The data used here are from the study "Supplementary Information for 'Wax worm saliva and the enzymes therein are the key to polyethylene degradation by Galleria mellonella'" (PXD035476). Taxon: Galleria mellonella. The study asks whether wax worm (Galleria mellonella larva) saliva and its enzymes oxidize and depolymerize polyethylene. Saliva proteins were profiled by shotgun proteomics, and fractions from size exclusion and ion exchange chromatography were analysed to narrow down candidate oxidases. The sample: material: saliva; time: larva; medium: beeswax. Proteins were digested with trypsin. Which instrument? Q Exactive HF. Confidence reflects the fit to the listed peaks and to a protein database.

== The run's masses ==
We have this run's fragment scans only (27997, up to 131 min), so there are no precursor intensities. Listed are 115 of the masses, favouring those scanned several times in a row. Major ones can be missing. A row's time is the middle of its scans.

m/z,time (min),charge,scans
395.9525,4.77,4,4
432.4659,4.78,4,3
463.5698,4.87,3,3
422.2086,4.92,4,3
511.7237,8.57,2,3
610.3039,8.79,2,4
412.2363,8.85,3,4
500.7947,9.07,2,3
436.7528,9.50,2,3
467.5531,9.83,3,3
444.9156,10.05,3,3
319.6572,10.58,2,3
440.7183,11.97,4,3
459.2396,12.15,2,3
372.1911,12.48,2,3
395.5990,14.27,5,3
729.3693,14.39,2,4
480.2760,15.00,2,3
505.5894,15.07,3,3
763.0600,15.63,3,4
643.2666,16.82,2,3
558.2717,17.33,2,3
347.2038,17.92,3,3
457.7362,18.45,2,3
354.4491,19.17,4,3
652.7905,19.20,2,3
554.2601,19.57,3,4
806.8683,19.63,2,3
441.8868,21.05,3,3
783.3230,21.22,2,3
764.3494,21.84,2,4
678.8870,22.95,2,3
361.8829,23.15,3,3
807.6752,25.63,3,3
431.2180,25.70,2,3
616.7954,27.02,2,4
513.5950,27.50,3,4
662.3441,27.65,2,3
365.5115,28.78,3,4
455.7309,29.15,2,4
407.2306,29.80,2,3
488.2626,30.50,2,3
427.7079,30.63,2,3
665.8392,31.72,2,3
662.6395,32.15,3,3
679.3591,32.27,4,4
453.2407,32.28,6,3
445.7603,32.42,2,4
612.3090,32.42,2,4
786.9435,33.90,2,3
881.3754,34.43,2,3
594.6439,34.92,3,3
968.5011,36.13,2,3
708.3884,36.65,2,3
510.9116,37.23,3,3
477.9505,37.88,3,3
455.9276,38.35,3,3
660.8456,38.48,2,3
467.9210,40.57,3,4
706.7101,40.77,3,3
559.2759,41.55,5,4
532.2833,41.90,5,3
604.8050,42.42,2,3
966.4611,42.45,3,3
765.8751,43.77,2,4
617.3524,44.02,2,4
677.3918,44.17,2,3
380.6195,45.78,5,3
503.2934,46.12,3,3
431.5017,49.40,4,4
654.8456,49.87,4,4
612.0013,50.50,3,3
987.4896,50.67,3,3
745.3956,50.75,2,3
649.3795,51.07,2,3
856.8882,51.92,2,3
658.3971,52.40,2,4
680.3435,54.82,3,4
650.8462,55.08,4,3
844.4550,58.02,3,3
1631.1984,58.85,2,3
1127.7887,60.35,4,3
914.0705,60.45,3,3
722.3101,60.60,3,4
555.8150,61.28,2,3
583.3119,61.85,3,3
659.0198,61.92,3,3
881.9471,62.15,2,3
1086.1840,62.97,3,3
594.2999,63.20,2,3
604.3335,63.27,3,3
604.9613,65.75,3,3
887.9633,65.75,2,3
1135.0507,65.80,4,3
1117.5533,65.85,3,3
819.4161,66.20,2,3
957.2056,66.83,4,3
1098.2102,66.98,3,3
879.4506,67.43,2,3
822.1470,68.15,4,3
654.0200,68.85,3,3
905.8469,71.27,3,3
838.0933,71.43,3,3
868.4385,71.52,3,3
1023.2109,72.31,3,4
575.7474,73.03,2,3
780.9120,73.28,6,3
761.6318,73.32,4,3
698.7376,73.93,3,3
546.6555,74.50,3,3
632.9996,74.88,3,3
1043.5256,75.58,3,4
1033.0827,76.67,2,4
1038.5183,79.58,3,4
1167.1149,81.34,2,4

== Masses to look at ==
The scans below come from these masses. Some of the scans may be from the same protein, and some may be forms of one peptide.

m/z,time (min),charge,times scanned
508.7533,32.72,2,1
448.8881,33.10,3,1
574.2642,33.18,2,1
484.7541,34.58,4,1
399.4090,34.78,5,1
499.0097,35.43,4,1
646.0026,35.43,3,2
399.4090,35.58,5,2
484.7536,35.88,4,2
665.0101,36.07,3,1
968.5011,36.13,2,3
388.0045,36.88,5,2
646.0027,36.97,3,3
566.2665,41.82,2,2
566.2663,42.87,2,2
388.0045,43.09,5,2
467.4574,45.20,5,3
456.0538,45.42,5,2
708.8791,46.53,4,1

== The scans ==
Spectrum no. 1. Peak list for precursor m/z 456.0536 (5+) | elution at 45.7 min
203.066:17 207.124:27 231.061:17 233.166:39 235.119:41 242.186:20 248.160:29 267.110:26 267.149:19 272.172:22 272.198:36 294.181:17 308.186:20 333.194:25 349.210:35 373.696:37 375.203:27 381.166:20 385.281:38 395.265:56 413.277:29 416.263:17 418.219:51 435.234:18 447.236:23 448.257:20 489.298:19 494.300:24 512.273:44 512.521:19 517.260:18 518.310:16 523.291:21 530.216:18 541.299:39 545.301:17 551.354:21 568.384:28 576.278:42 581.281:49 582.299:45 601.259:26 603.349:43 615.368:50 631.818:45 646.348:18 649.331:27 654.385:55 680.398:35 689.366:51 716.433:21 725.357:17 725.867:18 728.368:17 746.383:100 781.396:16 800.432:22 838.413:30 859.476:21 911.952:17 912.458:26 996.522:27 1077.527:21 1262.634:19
Annotation: y2 = 248.160, y3 = 349.210, y6(2+) = 373.696, internal LFN = 375.203, y4 = 512.273, y10(2+) = 631.818, y5 = 649.331, y6-18 = 728.368, y6 = 746.383, y12(2+) = 781.396, y13(2+) = 838.413, y7 = 859.476, y14(2+) = 911.952, y14(2+) iso1 = 912.458, y8 = 996.522, y10 = 1262.634
Suggested sequence: VLKLFNLWHEHLPHYTTK, 0.99
Protein: Acidic juvenile hormone-suppressible protein 1 (LOC113516266, A0ABM3N002)
Apparently also in the isolation window: HNFMAWYGWR/3 at m/z 456.54, with y3 = 418.219, b4 = 530.216, y4 = 581.281, b5 = 601.259

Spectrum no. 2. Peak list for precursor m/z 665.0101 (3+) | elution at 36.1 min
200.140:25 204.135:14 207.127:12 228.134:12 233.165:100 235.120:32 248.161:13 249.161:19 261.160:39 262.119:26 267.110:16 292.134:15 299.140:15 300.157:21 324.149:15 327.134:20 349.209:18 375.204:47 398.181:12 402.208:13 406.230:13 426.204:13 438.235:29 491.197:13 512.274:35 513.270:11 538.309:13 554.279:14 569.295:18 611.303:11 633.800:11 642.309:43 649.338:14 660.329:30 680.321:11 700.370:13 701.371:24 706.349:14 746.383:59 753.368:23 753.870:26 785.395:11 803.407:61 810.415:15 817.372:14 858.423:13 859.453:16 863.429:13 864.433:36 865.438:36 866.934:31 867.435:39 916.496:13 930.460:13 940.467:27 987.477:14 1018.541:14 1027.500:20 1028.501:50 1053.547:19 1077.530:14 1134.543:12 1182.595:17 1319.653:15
Annotation: no assignments
Suggested sequence: no peptide assigned

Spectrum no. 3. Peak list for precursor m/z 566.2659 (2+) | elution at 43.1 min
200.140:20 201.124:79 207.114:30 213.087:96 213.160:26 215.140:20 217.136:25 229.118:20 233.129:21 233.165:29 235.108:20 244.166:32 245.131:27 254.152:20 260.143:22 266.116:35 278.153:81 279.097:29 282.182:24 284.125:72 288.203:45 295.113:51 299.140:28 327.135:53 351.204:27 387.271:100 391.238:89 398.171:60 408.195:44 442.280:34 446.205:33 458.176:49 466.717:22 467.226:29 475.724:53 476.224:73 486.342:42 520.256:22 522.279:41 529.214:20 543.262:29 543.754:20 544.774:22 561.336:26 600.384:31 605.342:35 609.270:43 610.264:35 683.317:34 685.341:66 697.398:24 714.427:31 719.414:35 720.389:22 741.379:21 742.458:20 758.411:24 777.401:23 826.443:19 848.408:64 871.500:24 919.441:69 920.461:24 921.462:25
Annotation: b2 = 213.087, y2-18 = 260.143, b3-18 = 266.116, y2 = 278.153, b3 = 284.125, y3 = 391.238, internal AYY = 398.171, internal YMI = 408.195, internal YYM = 458.176, y4 = 522.279, internal AYYM = 529.214, y5 = 685.341, y6 = 848.408, y7 = 919.441
Suggested sequence: DPAYYMIMK, 0.99
Protein: Acidic juvenile hormone-suppressible protein 1 (LOC113516266, A0ABM3N002)

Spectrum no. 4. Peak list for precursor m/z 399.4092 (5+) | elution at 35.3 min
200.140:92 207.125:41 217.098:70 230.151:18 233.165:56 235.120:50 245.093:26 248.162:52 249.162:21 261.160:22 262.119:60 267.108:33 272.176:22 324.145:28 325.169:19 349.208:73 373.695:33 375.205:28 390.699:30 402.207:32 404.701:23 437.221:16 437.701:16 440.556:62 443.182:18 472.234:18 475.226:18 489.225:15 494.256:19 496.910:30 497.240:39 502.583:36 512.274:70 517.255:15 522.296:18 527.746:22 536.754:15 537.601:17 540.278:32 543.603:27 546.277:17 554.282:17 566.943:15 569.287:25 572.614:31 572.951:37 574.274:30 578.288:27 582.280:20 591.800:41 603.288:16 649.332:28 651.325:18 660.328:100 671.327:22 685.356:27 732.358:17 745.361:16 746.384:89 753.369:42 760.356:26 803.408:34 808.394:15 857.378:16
Annotation: internal PH-28 = 207.125, y2-18 = 230.151, a2 = 233.165, internal PH = 235.120, y2 = 248.162, b2 = 261.160, internal FN = 262.119, internal HE = 267.108, internal WH = 324.145, y5(2+) = 325.169, y3 = 349.208, y6(2+) = 373.695, b3 = 375.205, y10(3+) = 440.556, y4-18 = 494.256, y11(3+) = 502.583, y4 = 512.274, y12(3+) = 540.278, internal HEH[Carbamidomethyl]L = 574.274, y13(3+) = 578.288, y9(2+) = 591.800, y5 = 649.332, y10-18(2+) = 651.325, y10(2+) = 660.328, y6 = 746.384, y11(2+) = 753.369
Suggested sequence: LFNLWHEH[Carbamidomethyl]LPHYTTK, 0.40; alternatively LFNLWHE[Carbamidomethyl]HLPHYTTK, 0.25; alternatively LFNLWH[Carbamidomethyl]EHLPHYTTK, 0.05; alternatively anything else, 0.30
The site of the modification is ambiguous.
Protein: Acidic juvenile hormone-suppressible protein 1 (LOC113516266, A0ABM3N002), if the peptide is right

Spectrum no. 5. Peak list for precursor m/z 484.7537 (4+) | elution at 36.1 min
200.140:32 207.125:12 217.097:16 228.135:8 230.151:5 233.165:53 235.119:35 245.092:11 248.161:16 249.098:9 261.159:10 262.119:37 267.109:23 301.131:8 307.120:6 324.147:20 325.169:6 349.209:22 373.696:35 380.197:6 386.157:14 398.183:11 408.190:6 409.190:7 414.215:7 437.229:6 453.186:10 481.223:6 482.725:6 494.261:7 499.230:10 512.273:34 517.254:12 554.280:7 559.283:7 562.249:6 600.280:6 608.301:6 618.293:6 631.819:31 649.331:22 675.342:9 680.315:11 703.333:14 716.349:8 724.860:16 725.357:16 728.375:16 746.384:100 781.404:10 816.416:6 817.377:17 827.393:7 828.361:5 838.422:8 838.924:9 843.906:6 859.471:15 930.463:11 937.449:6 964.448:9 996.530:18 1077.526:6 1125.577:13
Compared with scan 1, this peptide measures about 340.25 Da lighter. The peaks in common include that scan's y5, y6, y6(2+), y7, y8, y10(2+), y12(2+) and y13(2+).
Annotation: internal NL-28 = 200.140, internal PH-28 = 207.125, internal NL = 228.135, y2-18 = 230.151, a2 = 233.165, internal PH = 235.119, y2 = 248.161, internal HE-18 = 249.098, b2 = 261.159, internal FN = 262.119, internal HE = 267.109, internal HY = 301.131, internal WH = 324.147, y5(2+) = 325.169, y3 = 349.209, y6(2+) = 373.696, internal PHY = 398.183, internal NLW = 414.215, internal LWH = 437.229, internal WHE = 453.186, y4-18 = 494.261, internal PHYT = 499.230, y4 = 512.273, internal HEHL = 517.254, y9-18(2+) = 554.280, y13(3+) = 559.283, internal PHYTT = 600.280, y14(3+) = 608.301, y10(2+) = 631.819, y5 = 649.331, y11-17(2+) = 716.349, y11(2+) = 724.860, y11(2+) iso1 = 725.357, y6-18 = 728.375, y6 = 746.384, y12(2+) = 781.404, y13(2+) = 838.422, y13(2+) iso1 = 838.924, y7 = 859.471, y8 = 996.530, b8 = 1077.526, y9 = 1125.577
Suggested sequence: LFNLWHEHLPHYTTK, 0.99
Protein: Acidic juvenile hormone-suppressible protein 1 (LOC113516266, A0ABM3N002)

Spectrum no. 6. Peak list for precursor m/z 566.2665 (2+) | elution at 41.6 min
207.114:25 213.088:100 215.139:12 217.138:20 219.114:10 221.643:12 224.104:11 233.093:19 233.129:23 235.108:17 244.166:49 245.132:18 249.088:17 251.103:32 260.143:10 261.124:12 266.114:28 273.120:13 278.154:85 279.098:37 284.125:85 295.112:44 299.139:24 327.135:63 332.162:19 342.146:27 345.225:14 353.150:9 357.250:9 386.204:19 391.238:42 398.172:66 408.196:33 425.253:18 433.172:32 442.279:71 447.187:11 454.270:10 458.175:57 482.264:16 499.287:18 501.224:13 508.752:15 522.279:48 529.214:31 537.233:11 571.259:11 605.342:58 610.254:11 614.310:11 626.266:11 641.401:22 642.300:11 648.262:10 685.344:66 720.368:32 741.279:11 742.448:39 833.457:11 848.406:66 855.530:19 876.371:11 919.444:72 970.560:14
Same precursor as scan 3, but 2 min earlier. Recurring here: that scan's b2, b3, y2, y3, y4, y5, y6 and y7.
Annotation: b2 = 213.088, y2-18 = 260.143, b3-18 = 266.114, y2 = 278.154, b3 = 284.125, internal PAY = 332.162, y3 = 391.238, internal AYY = 398.172, internal YMI = 408.196, b4 = 447.187, internal YYM = 458.175, y8(2+) = 508.752, y4 = 522.279, internal AYYM = 529.214, internal YYMI = 571.259, b5 = 610.254, internal PAYYM = 626.266, y5 = 685.344, y6 = 848.406, y7 = 919.444
Suggested sequence: DPAYYMIMK, 0.99
Protein: Acidic juvenile hormone-suppressible protein 1 (LOC113516266, A0ABM3N002)

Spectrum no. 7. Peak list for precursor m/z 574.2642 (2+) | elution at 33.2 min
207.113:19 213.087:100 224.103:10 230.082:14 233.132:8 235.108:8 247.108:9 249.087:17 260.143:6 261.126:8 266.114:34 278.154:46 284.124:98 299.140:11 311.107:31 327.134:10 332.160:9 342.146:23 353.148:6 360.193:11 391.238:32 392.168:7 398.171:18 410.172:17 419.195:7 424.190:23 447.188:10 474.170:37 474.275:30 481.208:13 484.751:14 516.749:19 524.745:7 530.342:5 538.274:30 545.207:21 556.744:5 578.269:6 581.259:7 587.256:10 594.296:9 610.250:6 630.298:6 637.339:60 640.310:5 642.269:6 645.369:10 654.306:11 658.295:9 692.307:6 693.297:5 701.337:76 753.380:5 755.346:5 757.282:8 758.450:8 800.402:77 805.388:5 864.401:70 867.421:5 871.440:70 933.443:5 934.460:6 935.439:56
Relative to scan 6, this peptide measures about 16.00 Da heavier. The peaks in common include that scan's b2, b3, b4, b5, y2 and y3. Moved by the same mass, divided by the ion's charge: that scan's y4 to 538.274, y5 to 701.337, y6 to 864.401, y7 to 935.439, y8(2+) to 516.749.
Annotation: internal AY-28 = 207.113, b2 = 213.087, internal AY = 235.108, y2-18 = 260.143, y2-17 = 261.126, b3-18 = 266.114, y2 = 278.154, b3 = 284.124, internal YY-28 = 299.140, internal YM[Oxidation] = 311.107, internal YY = 327.134, internal PAY = 332.160, y3 = 391.238, internal M[Oxidation]IM = 392.168, internal AYY = 398.171, a4 = 419.195, y6-17(2+) = 424.190, b4 = 447.188, internal YYM[Oxidation] = 474.170, y4-64 = 474.275, y8-64(2+) = 484.751, y8(2+) = 516.749, y4 = 538.274, internal AYYM[Oxidation] = 545.207, internal YYM[Oxidation]I = 587.256, b5 = 610.250, y5-64 = 637.339, y5 = 701.337, internal PAYYM[Oxidation]I = 755.346, b6 = 757.282, y6-64 = 800.402, y6 = 864.401, y7-64 = 871.440, y7 = 935.439
Suggested sequence: DPAYYM[Oxidation]IMK, 0.99
Protein: Acidic juvenile hormone-suppressible protein 1 (LOC113516266, A0ABM3N002)

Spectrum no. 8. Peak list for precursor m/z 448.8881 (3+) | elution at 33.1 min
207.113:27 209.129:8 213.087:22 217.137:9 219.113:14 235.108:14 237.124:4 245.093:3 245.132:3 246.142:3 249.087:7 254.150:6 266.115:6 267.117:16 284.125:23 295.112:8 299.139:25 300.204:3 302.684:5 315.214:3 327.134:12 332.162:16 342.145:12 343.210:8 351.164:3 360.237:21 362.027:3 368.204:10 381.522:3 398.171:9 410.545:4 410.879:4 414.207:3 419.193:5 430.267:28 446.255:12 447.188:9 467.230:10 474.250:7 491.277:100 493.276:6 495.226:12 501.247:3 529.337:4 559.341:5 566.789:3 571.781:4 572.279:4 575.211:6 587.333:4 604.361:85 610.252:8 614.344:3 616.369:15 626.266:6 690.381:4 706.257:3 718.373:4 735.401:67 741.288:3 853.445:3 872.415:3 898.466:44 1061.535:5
Compared with scan 6, this peptide measures about 213.12 Da heavier. Shared peaks include that scan's b2, b3, b4 and b5. Moved by the same mass: that scan's y2 to 491.277 (y3 here), y3 to 604.361 (y4 here), y4 to 735.401 (y5 here), y5 to 898.466 (y6 here), y6 to 1061.535 (y7 here).
Annotation: internal AY-28 = 207.113, b2 = 213.087, internal MI-28 = 217.137, internal AY = 235.108, internal MI = 245.132, y3(2+) = 246.142, b3-18 = 266.115, internal YM-28 = 267.117, b3 = 284.125, internal YM = 295.112, internal YY-28 = 299.139, y4(2+) = 302.684, internal YY = 327.134, internal PAY = 332.162, y2-17 = 343.210, y2 = 360.237, y5(2+) = 368.204, internal AYY = 398.171, y9(3+) = 410.545, y9(3+) iso1 = 410.879, a4 = 419.193, b4 = 447.188, y3-17 = 474.250, y3 = 491.277, internal PAYY = 495.226, y8(2+) = 566.789, y4-17 = 587.333, y4 = 604.361, b5 = 610.252, internal PAYYM = 626.266, y5-17 = 718.373, y5 = 735.401, b6 = 741.288, y6 = 898.466, y7 = 1061.535
Suggested sequence: DPAYYMIMK[Carbamidomethyl]R, 0.75; alternatively anything else, 0.25
Protein: Acidic juvenile hormone-suppressible protein 1 (LOC113516266, A0ABM3N002), if the peptide is right

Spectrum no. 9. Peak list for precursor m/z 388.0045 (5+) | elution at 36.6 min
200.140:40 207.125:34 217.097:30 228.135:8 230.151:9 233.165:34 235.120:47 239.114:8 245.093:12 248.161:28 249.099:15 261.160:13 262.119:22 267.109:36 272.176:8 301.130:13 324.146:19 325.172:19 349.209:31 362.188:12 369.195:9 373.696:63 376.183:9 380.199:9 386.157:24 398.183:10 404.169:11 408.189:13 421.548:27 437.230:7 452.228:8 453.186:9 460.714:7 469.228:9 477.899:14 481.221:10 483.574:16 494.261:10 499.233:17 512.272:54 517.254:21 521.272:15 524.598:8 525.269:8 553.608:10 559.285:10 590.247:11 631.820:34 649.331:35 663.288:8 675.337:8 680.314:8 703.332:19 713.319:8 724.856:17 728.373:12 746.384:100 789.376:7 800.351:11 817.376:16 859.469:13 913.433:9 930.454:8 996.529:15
Same neutral mass as scan 5, at another charge. The peaks in common include scan 5's y5(2+), y6, y6(2+), y7, y8, y10(2+), y11(2+) and y13(3+).
Annotation: internal NL-28 = 200.140, internal PH-28 = 207.125, internal NL = 228.135, y2-18 = 230.151, a2 = 233.165, internal PH = 235.120, internal HE-28 = 239.114, y2 = 248.161, internal HE-18 = 249.099, b2 = 261.160, internal FN = 262.119, internal HE = 267.109, internal HY = 301.130, internal WH = 324.146, y5(2+) = 325.172, y3 = 349.209, y6(2+) = 373.696, internal HEH-18 = 386.157, internal PHY = 398.183, internal HEH = 404.169, y10(3+) = 421.548, internal LWH = 437.230, internal WHE = 453.186, y11(3+) = 483.574, y4-18 = 494.261, internal PHYT = 499.233, y4 = 512.272, internal HEHL = 517.254, y12(3+) = 521.272, y13(3+) = 559.285, internal WHEH = 590.247, y10(2+) = 631.820, y5 = 649.331, y11(2+) = 724.856, y6-18 = 728.373, y6 = 746.384, y7 = 859.469, y8 = 996.529
Suggested sequence: LFNLWHEHLPHYTTK, 0.99
Protein: Acidic juvenile hormone-suppressible protein 1 (LOC113516266, A0ABM3N002)

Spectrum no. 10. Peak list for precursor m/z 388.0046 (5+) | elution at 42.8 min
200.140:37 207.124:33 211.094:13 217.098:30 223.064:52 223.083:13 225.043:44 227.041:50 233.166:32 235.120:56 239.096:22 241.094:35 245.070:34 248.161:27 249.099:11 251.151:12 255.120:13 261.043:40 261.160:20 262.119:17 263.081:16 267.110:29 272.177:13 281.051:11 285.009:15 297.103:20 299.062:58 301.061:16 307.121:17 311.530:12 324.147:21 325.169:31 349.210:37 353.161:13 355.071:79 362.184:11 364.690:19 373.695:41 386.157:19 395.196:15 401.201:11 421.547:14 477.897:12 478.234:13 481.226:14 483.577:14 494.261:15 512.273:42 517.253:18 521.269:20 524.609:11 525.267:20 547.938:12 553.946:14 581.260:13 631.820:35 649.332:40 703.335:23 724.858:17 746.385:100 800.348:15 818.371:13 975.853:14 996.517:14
Same precursor as scan 9, but 6 min later. Recurring here: scan 9's y5(2+), y6, y6(2+), y10(2+), y10(3+), y11(2+), y11(3+) and y12(3+).
Annotation: a2 = 233.166, y2 = 248.161, b2 = 261.160, y5(2+) = 325.169, y3 = 349.210, y6-18(2+) = 364.690, y6(2+) = 373.695, y10(3+) = 421.547, y11(3+) = 483.577, y4-18 = 494.261, y4 = 512.273, internal HEHL = 517.253, y12(3+) = 521.269, y10(2+) = 631.820, y5 = 649.332, y11(2+) = 724.858, y6 = 746.385
Suggested sequence: LFNLWHEHLPHYTTK, 0.99
Protein: Acidic juvenile hormone-suppressible protein 1 (LOC113516266, A0ABM3N002)

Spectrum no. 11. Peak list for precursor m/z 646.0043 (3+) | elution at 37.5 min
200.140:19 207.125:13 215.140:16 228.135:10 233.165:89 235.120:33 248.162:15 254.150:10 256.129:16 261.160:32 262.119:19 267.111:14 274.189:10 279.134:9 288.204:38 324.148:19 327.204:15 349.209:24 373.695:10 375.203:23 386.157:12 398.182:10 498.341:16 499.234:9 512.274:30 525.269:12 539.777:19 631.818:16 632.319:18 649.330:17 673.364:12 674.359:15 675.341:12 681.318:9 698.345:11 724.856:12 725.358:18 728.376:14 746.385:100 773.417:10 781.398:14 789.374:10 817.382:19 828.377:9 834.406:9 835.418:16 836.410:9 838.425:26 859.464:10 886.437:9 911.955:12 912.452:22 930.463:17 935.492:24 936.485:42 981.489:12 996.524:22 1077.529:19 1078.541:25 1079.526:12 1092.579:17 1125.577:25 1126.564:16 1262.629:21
Same neutral mass as scan 10, at another charge, but 5 min earlier. Shared peaks include scan 10's y2, y3, y4, y5, y6, y6(2+), y10(2+) and y11(2+).
Annotation: internal NL-28 = 200.140, internal PH-28 = 207.125, internal NL = 228.135, a2 = 233.165, internal PH = 235.120, y2 = 248.162, b2 = 261.160, internal FN = 262.119, internal HE = 267.111, internal WH = 324.148, y3 = 349.209, y6(2+) = 373.695, b3 = 375.203, internal PHY = 398.182, internal PHYT = 499.234, y4 = 512.274, y10(2+) = 631.818, y10(2+) iso1 = 632.319, y5 = 649.330, b5 = 674.359, y11(2+) = 724.856, y11(2+) iso1 = 725.358, y6-18 = 728.376, y6 = 746.385, y12(2+) = 781.398, b13-17(2+) = 836.410, y13(2+) = 838.425, y7 = 859.464, b14-18(2+) = 886.437, y14(2+) = 911.955, y14(2+) iso1 = 912.452, y8 = 996.524, b8 = 1077.529, y9 = 1125.577, y10 = 1262.629
Suggested sequence: LFNLWHEHLPHYTTK, 0.99
Protein: Acidic juvenile hormone-suppressible protein 1 (LOC113516266, A0ABM3N002)

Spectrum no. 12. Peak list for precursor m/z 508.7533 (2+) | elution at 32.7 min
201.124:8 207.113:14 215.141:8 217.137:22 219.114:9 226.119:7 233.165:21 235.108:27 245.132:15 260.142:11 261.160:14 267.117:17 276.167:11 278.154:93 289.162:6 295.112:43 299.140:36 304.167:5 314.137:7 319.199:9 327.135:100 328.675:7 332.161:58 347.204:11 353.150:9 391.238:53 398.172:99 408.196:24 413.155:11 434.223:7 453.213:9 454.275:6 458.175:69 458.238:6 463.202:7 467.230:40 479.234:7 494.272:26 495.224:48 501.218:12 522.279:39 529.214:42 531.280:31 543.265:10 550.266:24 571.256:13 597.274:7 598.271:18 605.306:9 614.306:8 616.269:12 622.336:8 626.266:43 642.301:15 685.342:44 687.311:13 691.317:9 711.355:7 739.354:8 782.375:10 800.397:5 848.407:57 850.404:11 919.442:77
Compared with scan 3, this peptide measures about 115.03 Da lighter. Shared peaks include scan 3's y2, y3, y4, y5, y6 and y7.
Annotation: y2-18 = 260.142, y2 = 278.154, a3 = 304.167, b3 = 332.161, y3 = 391.238, internal AYY = 398.172, internal YMI = 408.196, internal YYM = 458.175, a4 = 467.230, b4 = 495.224, y4 = 522.279, internal AYYM = 529.214, internal YYMI = 571.256, a5 = 598.271, b5 = 626.266, y5 = 685.342, a6 = 711.355, b6 = 739.354, y6 = 848.407, y7 = 919.442
Suggested sequence: PAYYMIMK, 0.99
Protein: Acidic juvenile hormone-suppressible protein 1 (LOC113516266, A0ABM3N002)

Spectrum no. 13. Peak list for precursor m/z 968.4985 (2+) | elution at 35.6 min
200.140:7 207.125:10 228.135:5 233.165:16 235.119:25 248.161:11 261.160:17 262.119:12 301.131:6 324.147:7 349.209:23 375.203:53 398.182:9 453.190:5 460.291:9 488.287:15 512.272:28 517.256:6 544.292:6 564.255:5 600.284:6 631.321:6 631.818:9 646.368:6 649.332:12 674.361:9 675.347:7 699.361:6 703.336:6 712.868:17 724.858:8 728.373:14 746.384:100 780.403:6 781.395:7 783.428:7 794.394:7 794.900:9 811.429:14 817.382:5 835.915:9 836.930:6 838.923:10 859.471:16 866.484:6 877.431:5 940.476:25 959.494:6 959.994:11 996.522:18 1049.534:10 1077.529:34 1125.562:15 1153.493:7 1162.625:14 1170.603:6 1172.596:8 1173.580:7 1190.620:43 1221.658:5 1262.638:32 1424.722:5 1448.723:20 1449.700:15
The same neutral mass as scan 5, in a different charge state. The peaks in common include that scan's y5, y6, y7, y8, y9, y10(2+), y11(2+) and y12(2+).
Annotation: internal NL-28 = 200.140, internal PH-28 = 207.125, internal NL = 228.135, a2 = 233.165, internal PH = 235.119, y2 = 248.161, b2 = 261.160, internal FN = 262.119, internal HY = 301.131, internal WH = 324.147, y3 = 349.209, b3 = 375.203, internal PHY = 398.182, internal WHE = 453.190, a4 = 460.291, b4 = 488.287, y4 = 512.272, internal HEHL = 517.256, y5-18 = 631.321, y10(2+) = 631.818, a5 = 646.368, y5 = 649.332, b5 = 674.361, b11(2+) = 712.868, y11(2+) = 724.858, y6-18 = 728.373, y6 = 746.384, y12(2+) = 781.395, a6 = 783.428, b12(2+) = 794.394, b12(2+) iso1 = 794.900, b6 = 811.429, b13-18(2+) = 835.915, y7 = 859.471, b7 = 940.476, precursor-18(2+) = 959.494, precursor-17(2+) = 959.994, y8 = 996.522, a8 = 1049.534, b8 = 1077.529, y9 = 1125.562, b9-18 = 1172.596, b9-17 = 1173.580, b9 = 1190.620, y10 = 1262.638, b11 = 1424.722, y11 = 1448.723
Suggested sequence: LFNLWHEHLPHYTTK, 0.99
Protein: Acidic juvenile hormone-suppressible protein 1 (LOC113516266, A0ABM3N002)

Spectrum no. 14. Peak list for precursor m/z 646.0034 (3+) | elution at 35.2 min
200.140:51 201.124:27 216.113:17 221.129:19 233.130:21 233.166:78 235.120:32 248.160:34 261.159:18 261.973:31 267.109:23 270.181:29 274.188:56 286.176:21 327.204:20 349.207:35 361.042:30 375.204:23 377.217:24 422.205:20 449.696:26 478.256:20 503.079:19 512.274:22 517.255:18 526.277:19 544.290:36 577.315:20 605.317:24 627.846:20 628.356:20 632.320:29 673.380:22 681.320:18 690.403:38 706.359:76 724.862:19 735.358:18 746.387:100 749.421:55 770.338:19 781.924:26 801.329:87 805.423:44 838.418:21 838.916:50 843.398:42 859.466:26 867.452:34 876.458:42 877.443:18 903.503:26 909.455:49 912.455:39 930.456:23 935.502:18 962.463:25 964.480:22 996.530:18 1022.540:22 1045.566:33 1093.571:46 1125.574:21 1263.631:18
Same neutral mass as scan 10, in a different charge state, but 8 min earlier. Recurring here: scan 10's b2, y2, y3, y4, y6 and y11(2+).
Annotation: a2 = 233.166, y2 = 248.160, b2 = 261.159, y3 = 349.207, b3 = 375.204, y4 = 512.274, internal HEHL = 517.255, y11(2+) = 724.862, y6 = 746.387, y13(2+) = 838.418, y7 = 859.466, y8 = 996.530, y9 = 1125.574
Suggested sequence: LFNLWHEHLPHYTTK, 0.99
Protein: Acidic juvenile hormone-suppressible protein 1 (LOC113516266, A0ABM3N002)

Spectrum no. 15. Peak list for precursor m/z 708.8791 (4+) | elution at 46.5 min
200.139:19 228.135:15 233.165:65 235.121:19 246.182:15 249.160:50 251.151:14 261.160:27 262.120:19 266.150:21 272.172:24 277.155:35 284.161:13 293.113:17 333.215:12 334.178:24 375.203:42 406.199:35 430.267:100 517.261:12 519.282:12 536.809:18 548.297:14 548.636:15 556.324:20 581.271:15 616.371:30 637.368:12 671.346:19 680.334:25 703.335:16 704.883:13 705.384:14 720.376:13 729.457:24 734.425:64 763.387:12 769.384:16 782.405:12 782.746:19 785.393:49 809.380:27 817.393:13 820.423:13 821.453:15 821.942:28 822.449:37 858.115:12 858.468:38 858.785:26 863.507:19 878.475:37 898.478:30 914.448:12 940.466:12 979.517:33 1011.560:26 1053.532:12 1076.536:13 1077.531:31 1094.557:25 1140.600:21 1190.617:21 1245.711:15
Compared with scan 11, this peptide measures about 896.50 Da heavier. Shared peaks include scan 11's b2, b3 and b8. Shifted by that mass, divided by the ion's charge: scan 11's y3 to 1245.711 (y11 here), y6(2+) to 821.942 (y14(2+) here).
Annotation: a2 = 233.165, y2 = 246.182, b2 = 261.160, internal SVP-18 = 266.150, internal SVP = 284.161, y3 = 333.215, b3 = 375.203, y4 = 430.267, internal TTK[Carbamidomethyl]E = 517.261, y14(3+) = 548.297, y14(3+) iso1 = 548.636, y6 = 616.371, y12(2+) = 704.883, y12(2+) iso1 = 705.384, y18(3+) = 720.376, y7 = 729.457, y19(3+) = 782.405, y19(3+) iso1 = 782.746, b12-18(2+) = 785.393, y14(2+) = 821.942, y14(2+) iso1 = 822.449, y21(3+) = 858.115, y15(2+) = 878.475, b7 = 940.466, b8 = 1077.531, b9 = 1190.617, y11 = 1245.711
Suggested sequence: LFNLWHEHLPHYTTK[Carbamidomethyl]ELSVPSVK, 0.50; alternatively LFNLWHEHLPHYTTKE[Carbamidomethyl]LSVPSVK, 0.20; alternatively anything else, 0.30
The site of the modification is ambiguous.
Protein: Acidic juvenile hormone-suppressible protein 1 (LOC113516266, A0ABM3N002), if the peptide is right

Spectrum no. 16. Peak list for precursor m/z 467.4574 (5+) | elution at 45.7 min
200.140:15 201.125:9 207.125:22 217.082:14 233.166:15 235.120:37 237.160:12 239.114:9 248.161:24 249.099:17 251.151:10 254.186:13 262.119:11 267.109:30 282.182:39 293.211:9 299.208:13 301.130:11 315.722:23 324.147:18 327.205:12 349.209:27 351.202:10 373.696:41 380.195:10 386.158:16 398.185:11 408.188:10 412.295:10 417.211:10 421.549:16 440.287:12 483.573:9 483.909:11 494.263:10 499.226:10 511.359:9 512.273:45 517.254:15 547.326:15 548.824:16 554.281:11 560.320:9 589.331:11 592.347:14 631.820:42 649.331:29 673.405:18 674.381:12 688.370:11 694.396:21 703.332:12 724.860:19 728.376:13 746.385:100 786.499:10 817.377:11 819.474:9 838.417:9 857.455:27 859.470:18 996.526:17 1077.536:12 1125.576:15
Relative to scan 1, this peptide measures about 57.02 Da heavier. Shared peaks include that scan's y4, y5, y6, y6(2+), y7, y8, y10(2+) and y13(2+).
Annotation: internal PH-28 = 207.125, internal PH = 235.120, internal HE-28 = 239.114, y2 = 248.161, internal HE-18 = 249.099, internal HL = 251.151, internal FN = 262.119, internal HE = 267.109, internal HY = 301.130, internal WH = 324.147, y3 = 349.209, y6(2+) = 373.696, internal EHL = 380.195, internal PHY = 398.185, y10(3+) = 421.549, y11(3+) = 483.573, y11(3+) iso1 = 483.909, y4-18 = 494.263, b4 = 511.359, y4 = 512.273, internal HEHL = 517.254, y9-18(2+) = 554.281, y10(2+) = 631.820, y5 = 649.331, y11(2+) = 724.860, y6-18 = 728.376, y6 = 746.385, y13(2+) = 838.417, y7 = 859.470, y8 = 996.526, y9 = 1125.576
Suggested sequence: [Carbamidomethyl]-VLKLFNLWHEHLPHYTTK, 0.60; alternatively VLK[Carbamidomethyl]LFNLWHEHLPHYTTK, 0.15; alternatively anything else, 0.25
The site of the modification is ambiguous.
Protein: Acidic juvenile hormone-suppressible protein 1 (LOC113516266, A0ABM3N002), if the peptide is right

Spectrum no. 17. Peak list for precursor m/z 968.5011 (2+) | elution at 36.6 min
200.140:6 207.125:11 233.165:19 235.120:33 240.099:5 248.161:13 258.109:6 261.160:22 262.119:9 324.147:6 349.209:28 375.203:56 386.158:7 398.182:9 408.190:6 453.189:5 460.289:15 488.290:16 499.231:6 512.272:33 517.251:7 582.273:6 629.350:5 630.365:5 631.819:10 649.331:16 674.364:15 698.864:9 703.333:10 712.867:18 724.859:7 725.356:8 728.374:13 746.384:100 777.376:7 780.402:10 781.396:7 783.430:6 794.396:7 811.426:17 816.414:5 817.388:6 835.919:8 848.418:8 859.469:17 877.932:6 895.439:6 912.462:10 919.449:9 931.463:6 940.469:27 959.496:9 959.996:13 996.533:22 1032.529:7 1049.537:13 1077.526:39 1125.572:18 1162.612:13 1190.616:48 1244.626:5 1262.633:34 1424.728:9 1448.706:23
Same neutral mass as scan 14, at another charge. The peaks in common include scan 14's y2, y3, y4, y6, y7, y8, y9 and y11(2+).
Annotation: internal PH-28 = 207.125, a2 = 233.165, internal PH = 235.120, y2 = 248.161, b2 = 261.160, internal FN = 262.119, internal WH = 324.147, y3 = 349.209, b3 = 375.203, internal PHY = 398.182, internal WHE = 453.189, a4 = 460.289, b4 = 488.290, internal PHYT = 499.231, y4 = 512.272, internal HEHL = 517.251, y10(2+) = 631.819, y5 = 649.331, b5 = 674.364, b11(2+) = 712.867, y11(2+) = 724.859, y11(2+) iso1 = 725.356, y6-18 = 728.374, y6 = 746.384, y12(2+) = 781.396, a6 = 783.430, b12(2+) = 794.396, b6 = 811.426, b13-18(2+) = 835.919, y7 = 859.469, b14(2+) = 895.439, b7 = 940.469, precursor-18(2+) = 959.496, precursor-18(2+) iso1 = 959.996, y8 = 996.533, a8 = 1049.537, b8 = 1077.526, y9 = 1125.572, a9 = 1162.612, b9 = 1190.616, y10-18 = 1244.626, y10 = 1262.633, b11 = 1424.728, y11 = 1448.706
Suggested sequence: LFNLWHEHLPHYTTK, 0.99
Protein: Acidic juvenile hormone-suppressible protein 1 (LOC113516266, A0ABM3N002)

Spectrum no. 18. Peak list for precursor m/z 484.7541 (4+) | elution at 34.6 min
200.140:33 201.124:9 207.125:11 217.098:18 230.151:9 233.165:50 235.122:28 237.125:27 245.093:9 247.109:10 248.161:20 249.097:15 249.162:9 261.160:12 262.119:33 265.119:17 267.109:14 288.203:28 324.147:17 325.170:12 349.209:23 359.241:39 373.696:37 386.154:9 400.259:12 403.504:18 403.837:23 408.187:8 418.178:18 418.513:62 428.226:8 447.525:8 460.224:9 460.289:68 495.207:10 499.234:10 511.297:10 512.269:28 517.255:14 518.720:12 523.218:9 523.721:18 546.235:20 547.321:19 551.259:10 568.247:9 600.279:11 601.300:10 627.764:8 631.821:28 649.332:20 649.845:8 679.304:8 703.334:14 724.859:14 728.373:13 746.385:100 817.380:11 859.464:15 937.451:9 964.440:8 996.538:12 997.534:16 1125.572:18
Same neutral mass as scan 17, in a different charge state, but 2 min earlier. Recurring here: scan 17's y4, y5, y6, y7, y8, y9, y10(2+) and y11(2+).
Annotation: y2-18 = 230.151, a2 = 233.165, y2 = 248.161, b2 = 261.160, y5(2+) = 325.170, y3 = 349.209, y6(2+) = 373.696, internal PHYT = 499.234, y4 = 512.269, internal HEHL = 517.255, internal PHYTT = 600.279, y10(2+) = 631.821, y5 = 649.332, y11(2+) = 724.859, y6-18 = 728.373, y6 = 746.385, y7 = 859.464, y8 = 996.538, y9 = 1125.572
Suggested sequence: LFNLWHEHLPHYTTK, 0.99
Protein: Acidic juvenile hormone-suppressible protein 1 (LOC113516266, A0ABM3N002)

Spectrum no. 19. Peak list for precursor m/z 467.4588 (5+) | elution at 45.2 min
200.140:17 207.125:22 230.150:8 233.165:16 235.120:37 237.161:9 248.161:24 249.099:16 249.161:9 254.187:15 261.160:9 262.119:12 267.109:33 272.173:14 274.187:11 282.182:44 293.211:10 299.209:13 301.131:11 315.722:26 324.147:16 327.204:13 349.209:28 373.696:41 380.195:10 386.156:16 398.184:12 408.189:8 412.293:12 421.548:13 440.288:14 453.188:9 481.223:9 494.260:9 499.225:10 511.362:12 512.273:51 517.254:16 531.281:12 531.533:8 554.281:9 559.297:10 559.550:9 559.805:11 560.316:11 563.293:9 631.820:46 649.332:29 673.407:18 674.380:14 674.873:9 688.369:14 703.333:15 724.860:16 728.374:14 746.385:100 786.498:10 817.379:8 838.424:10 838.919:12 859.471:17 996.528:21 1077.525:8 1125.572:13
Relative to scan 1, this peptide measures about 57.03 Da heavier. The peaks in common include that scan's y4, y5, y6, y6(2+), y7, y8, y10(2+) and y13(2+).
Annotation: internal PH-28 = 207.125, y2-18 = 230.150, internal LF-28 = 233.165, internal PH = 235.120, y2 = 248.161, internal HE-18 = 249.099, internal LF = 261.160, internal FN = 262.119, internal HE = 267.109, internal HY = 301.131, internal WH = 324.147, y3 = 349.209, y6(2+) = 373.696, internal EHL = 380.195, internal PHY = 398.184, y10(3+) = 421.548, internal WHE = 453.188, y4-18 = 494.260, b4 = 511.362, y4 = 512.273, internal HEHL = 517.254, y9-18(2+) = 554.281, y9(2+) = 563.293, y10(2+) = 631.820, y5 = 649.332, y11(2+) = 724.860, y6-18 = 728.374, y6 = 746.385, y13(2+) = 838.424, y13(2+) iso1 = 838.919, y7 = 859.471, y8 = 996.528, y9 = 1125.572
Suggested sequence: [Carbamidomethyl]-VLKLFNLWHEHLPHYTTK, 0.60; alternatively VLK[Carbamidomethyl]LFNLWHEHLPHYTTK, 0.15; alternatively anything else, 0.25
The site of the modification is ambiguous.
Protein: Acidic juvenile hormone-suppressible protein 1 (LOC113516266, A0ABM3N002), if the peptide is right

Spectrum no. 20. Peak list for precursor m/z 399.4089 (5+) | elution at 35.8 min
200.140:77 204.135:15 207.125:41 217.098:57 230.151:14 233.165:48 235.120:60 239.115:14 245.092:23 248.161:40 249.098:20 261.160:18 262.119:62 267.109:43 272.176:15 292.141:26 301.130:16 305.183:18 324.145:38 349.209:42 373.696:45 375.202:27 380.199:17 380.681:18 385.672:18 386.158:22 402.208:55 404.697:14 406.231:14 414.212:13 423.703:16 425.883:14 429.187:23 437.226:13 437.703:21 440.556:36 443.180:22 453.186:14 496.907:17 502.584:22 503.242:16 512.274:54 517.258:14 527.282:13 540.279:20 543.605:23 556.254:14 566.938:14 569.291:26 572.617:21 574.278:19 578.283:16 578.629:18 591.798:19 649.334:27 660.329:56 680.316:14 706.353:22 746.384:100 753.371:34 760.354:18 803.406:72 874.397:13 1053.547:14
Annotation: y2-18 = 230.151, a2 = 233.165, y2 = 248.161, b2 = 261.160, y3 = 349.209, b3 = 375.202, y6(2+) = 402.208, internal NLW = 414.212, y10(3+) = 440.556, internal WHE = 453.186, y11(3+) = 502.584, y4 = 512.274, y8(2+) = 527.282, y12(3+) = 540.279, internal PH[Carbamidomethyl]YT = 556.254, y13(3+) = 578.283, y9(2+) = 591.798, y10(2+) = 660.329, y5 = 706.353, y11(2+) = 753.371, y6 = 803.406, y8 = 1053.547
Suggested sequence: LFNLWHEHLPH[Carbamidomethyl]YTTK, 0.40; alternatively LFNLWHEH[Carbamidomethyl]LPHYTTK, 0.25; alternatively anything else, 0.35
The site of the modification is ambiguous.
Protein: Acidic juvenile hormone-suppressible protein 1 (LOC113516266, A0ABM3N002), if the peptide is right

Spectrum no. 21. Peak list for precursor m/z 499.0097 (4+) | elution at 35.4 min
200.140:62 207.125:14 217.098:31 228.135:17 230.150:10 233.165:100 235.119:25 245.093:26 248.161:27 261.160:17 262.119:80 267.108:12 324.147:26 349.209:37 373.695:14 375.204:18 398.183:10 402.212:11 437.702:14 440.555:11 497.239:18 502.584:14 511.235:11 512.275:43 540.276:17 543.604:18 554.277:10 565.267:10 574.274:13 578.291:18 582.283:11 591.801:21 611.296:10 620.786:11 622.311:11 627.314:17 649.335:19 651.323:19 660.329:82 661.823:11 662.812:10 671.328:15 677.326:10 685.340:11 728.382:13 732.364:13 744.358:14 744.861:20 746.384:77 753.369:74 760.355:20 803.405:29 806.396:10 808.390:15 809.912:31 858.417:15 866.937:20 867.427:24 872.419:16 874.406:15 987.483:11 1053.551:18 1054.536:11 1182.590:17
Compared with scan 11, this peptide measures about 57.02 Da heavier. Recurring here: scan 11's b2, b3, y2, y3, y4, y5, y6 and y6(2+). Shifted by that mass, divided by the ion's charge: that scan's y8 to 1053.551, y9 to 1182.590, y10(2+) to 660.329, y11(2+) to 753.369, y12(2+) to 809.912.
Annotation: internal NL-28 = 200.140, internal PH-28 = 207.125, internal NL = 228.135, y2-18 = 230.150, a2 = 233.165, internal PH = 235.119, y2 = 248.161, b2 = 261.160, internal FN = 262.119, internal HE = 267.108, internal WH = 324.147, y3 = 349.209, y6(2+) = 373.695, b3 = 375.204, internal PHY = 398.183, y10(3+) = 440.555, y11(3+) = 502.584, y4 = 512.275, y12(3+) = 540.276, internal HEH[Carbamidomethyl]L = 574.274, y13(3+) = 578.291, y9(2+) = 591.801, y14(3+) = 627.314, y5 = 649.335, y10-18(2+) = 651.323, y10(2+) = 660.329, y11-18(2+) = 744.358, y11-17(2+) = 744.861, y6 = 746.384, y11(2+) = 753.369, y12(2+) = 809.912, y13-17(2+) = 858.417, y13(2+) = 866.937, y8 = 1053.551, y9 = 1182.590
Suggested sequence: LFNLWHEH[Carbamidomethyl]LPHYTTK, 0.65; alternatively LFNLWHE[Carbamidomethyl]HLPHYTTK, 0.05; alternatively anything else, 0.30
The site of the modification is ambiguous.
Protein: Acidic juvenile hormone-suppressible protein 1 (LOC113516266, A0ABM3N002), if the peptide is right

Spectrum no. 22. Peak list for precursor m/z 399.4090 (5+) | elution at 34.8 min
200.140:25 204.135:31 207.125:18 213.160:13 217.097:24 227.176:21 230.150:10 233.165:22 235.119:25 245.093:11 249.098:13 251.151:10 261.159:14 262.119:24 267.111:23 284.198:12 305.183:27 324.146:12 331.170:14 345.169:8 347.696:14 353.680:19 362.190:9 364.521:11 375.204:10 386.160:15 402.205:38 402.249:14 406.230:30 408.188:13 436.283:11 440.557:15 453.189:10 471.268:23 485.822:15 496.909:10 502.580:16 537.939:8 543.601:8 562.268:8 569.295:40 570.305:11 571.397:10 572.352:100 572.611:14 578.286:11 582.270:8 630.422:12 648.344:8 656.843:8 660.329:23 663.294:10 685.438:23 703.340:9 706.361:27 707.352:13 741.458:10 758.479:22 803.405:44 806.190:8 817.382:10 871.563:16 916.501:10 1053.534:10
Annotation: no assignments
Suggested sequence: no reliable match

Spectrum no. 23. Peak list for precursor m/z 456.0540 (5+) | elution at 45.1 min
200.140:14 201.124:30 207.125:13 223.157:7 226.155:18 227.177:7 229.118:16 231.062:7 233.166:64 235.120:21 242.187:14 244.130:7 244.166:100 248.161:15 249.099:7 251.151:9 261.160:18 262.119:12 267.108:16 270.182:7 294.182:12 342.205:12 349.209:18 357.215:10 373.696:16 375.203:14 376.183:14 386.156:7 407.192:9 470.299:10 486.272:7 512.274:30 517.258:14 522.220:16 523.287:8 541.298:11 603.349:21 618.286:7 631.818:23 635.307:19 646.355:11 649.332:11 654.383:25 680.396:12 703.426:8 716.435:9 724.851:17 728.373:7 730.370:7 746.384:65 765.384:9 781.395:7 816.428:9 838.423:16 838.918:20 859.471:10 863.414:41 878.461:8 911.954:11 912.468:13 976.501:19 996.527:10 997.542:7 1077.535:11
The same precursor as scan 1. Recurring here: that scan's y6, y6(2+), y7, y8, y10(2+), y12(2+), y13(2+) and y14(2+).
Annotation: y2 = 248.161, y3 = 349.209, y6(2+) = 373.696, internal LFN = 375.203, y4 = 512.274, y10(2+) = 631.818, y5 = 649.332, y11(2+) = 724.851, y6-18 = 728.373, y6 = 746.384, y12(2+) = 781.395, y13(2+) = 838.423, y13(2+) iso1 = 838.918, y7 = 859.471, y14(2+) = 911.954, y8 = 996.527
Suggested sequence: VLKLFNLWHEHLPHYTTK, 0.99
Protein: Acidic juvenile hormone-suppressible protein 1 (LOC113516266, A0ABM3N002)

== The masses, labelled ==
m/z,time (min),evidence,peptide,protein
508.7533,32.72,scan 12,PAYYMIMK,Acidic juvenile hormone-suppressible protein 1 (A0ABM3N002)
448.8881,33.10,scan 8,DPAYYMIMK[Carbamidomethyl]R (uncertain),"Acidic juvenile hormone-suppressible protein 1 (A0ABM3N002), if the peptide is right"
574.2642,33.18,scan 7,DPAYYM[Oxidation]IMK,Acidic juvenile hormone-suppressible protein 1 (A0ABM3N002)
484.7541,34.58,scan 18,LFNLWHEHLPHYTTK,Acidic juvenile hormone-suppressible protein 1 (A0ABM3N002)
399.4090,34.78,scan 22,unknown,-
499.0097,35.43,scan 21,LFNLWHEH[Carbamidomethyl]LPHYTTK (uncertain),"Acidic juvenile hormone-suppressible protein 1 (A0ABM3N002), if the peptide is right"
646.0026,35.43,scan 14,LFNLWHEHLPHYTTK,Acidic juvenile hormone-suppressible protein 1 (A0ABM3N002)
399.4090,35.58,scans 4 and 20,LFNLWHEHLPH[Carbamidomethyl]YTTK (only a guess),"Acidic juvenile hormone-suppressible protein 1 (A0ABM3N002), if the peptide is right"
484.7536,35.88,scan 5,LFNLWHEHLPHYTTK,Acidic juvenile hormone-suppressible protein 1 (A0ABM3N002)
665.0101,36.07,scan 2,unknown,-
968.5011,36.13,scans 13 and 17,LFNLWHEHLPHYTTK,Acidic juvenile hormone-suppressible protein 1 (A0ABM3N002)
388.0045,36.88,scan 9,LFNLWHEHLPHYTTK,Acidic juvenile hormone-suppressible protein 1 (A0ABM3N002)
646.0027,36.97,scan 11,LFNLWHEHLPHYTTK,Acidic juvenile hormone-suppressible protein 1 (A0ABM3N002)
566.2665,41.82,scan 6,DPAYYMIMK,Acidic juvenile hormone-suppressible protein 1 (A0ABM3N002)
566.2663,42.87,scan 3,DPAYYMIMK,Acidic juvenile hormone-suppressible protein 1 (A0ABM3N002)
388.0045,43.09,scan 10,LFNLWHEHLPHYTTK,Acidic juvenile hormone-suppressible protein 1 (A0ABM3N002)
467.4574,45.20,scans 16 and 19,[Carbamidomethyl]-VLKLFNLWHEHLPHYTTK (uncertain),"Acidic juvenile hormone-suppressible protein 1 (A0ABM3N002), if the peptide is right"
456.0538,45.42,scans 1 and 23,VLKLFNLWHEHLPHYTTK,Acidic juvenile hormone-suppressible protein 1 (A0ABM3N002)
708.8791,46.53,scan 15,LFNLWHEHLPHYTTK[Carbamidomethyl]ELSVPSVK (uncertain),"Acidic juvenile hormone-suppressible protein 1 (A0ABM3N002), if the peptide is right"

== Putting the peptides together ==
- Scans 1, 3, 5, 6, 7, 9, 10, 11, 12, 13, 14, 17, 18 and 23: 4 peptides of Acidic juvenile hormone-suppressible protein 1 (LOC113516266, A0ABM3N002). These scans cover residues 423-431 and 433-450 of its 706 residues. Scans 4, 8, 15, 16, 19, 20 and 21 may belong here too.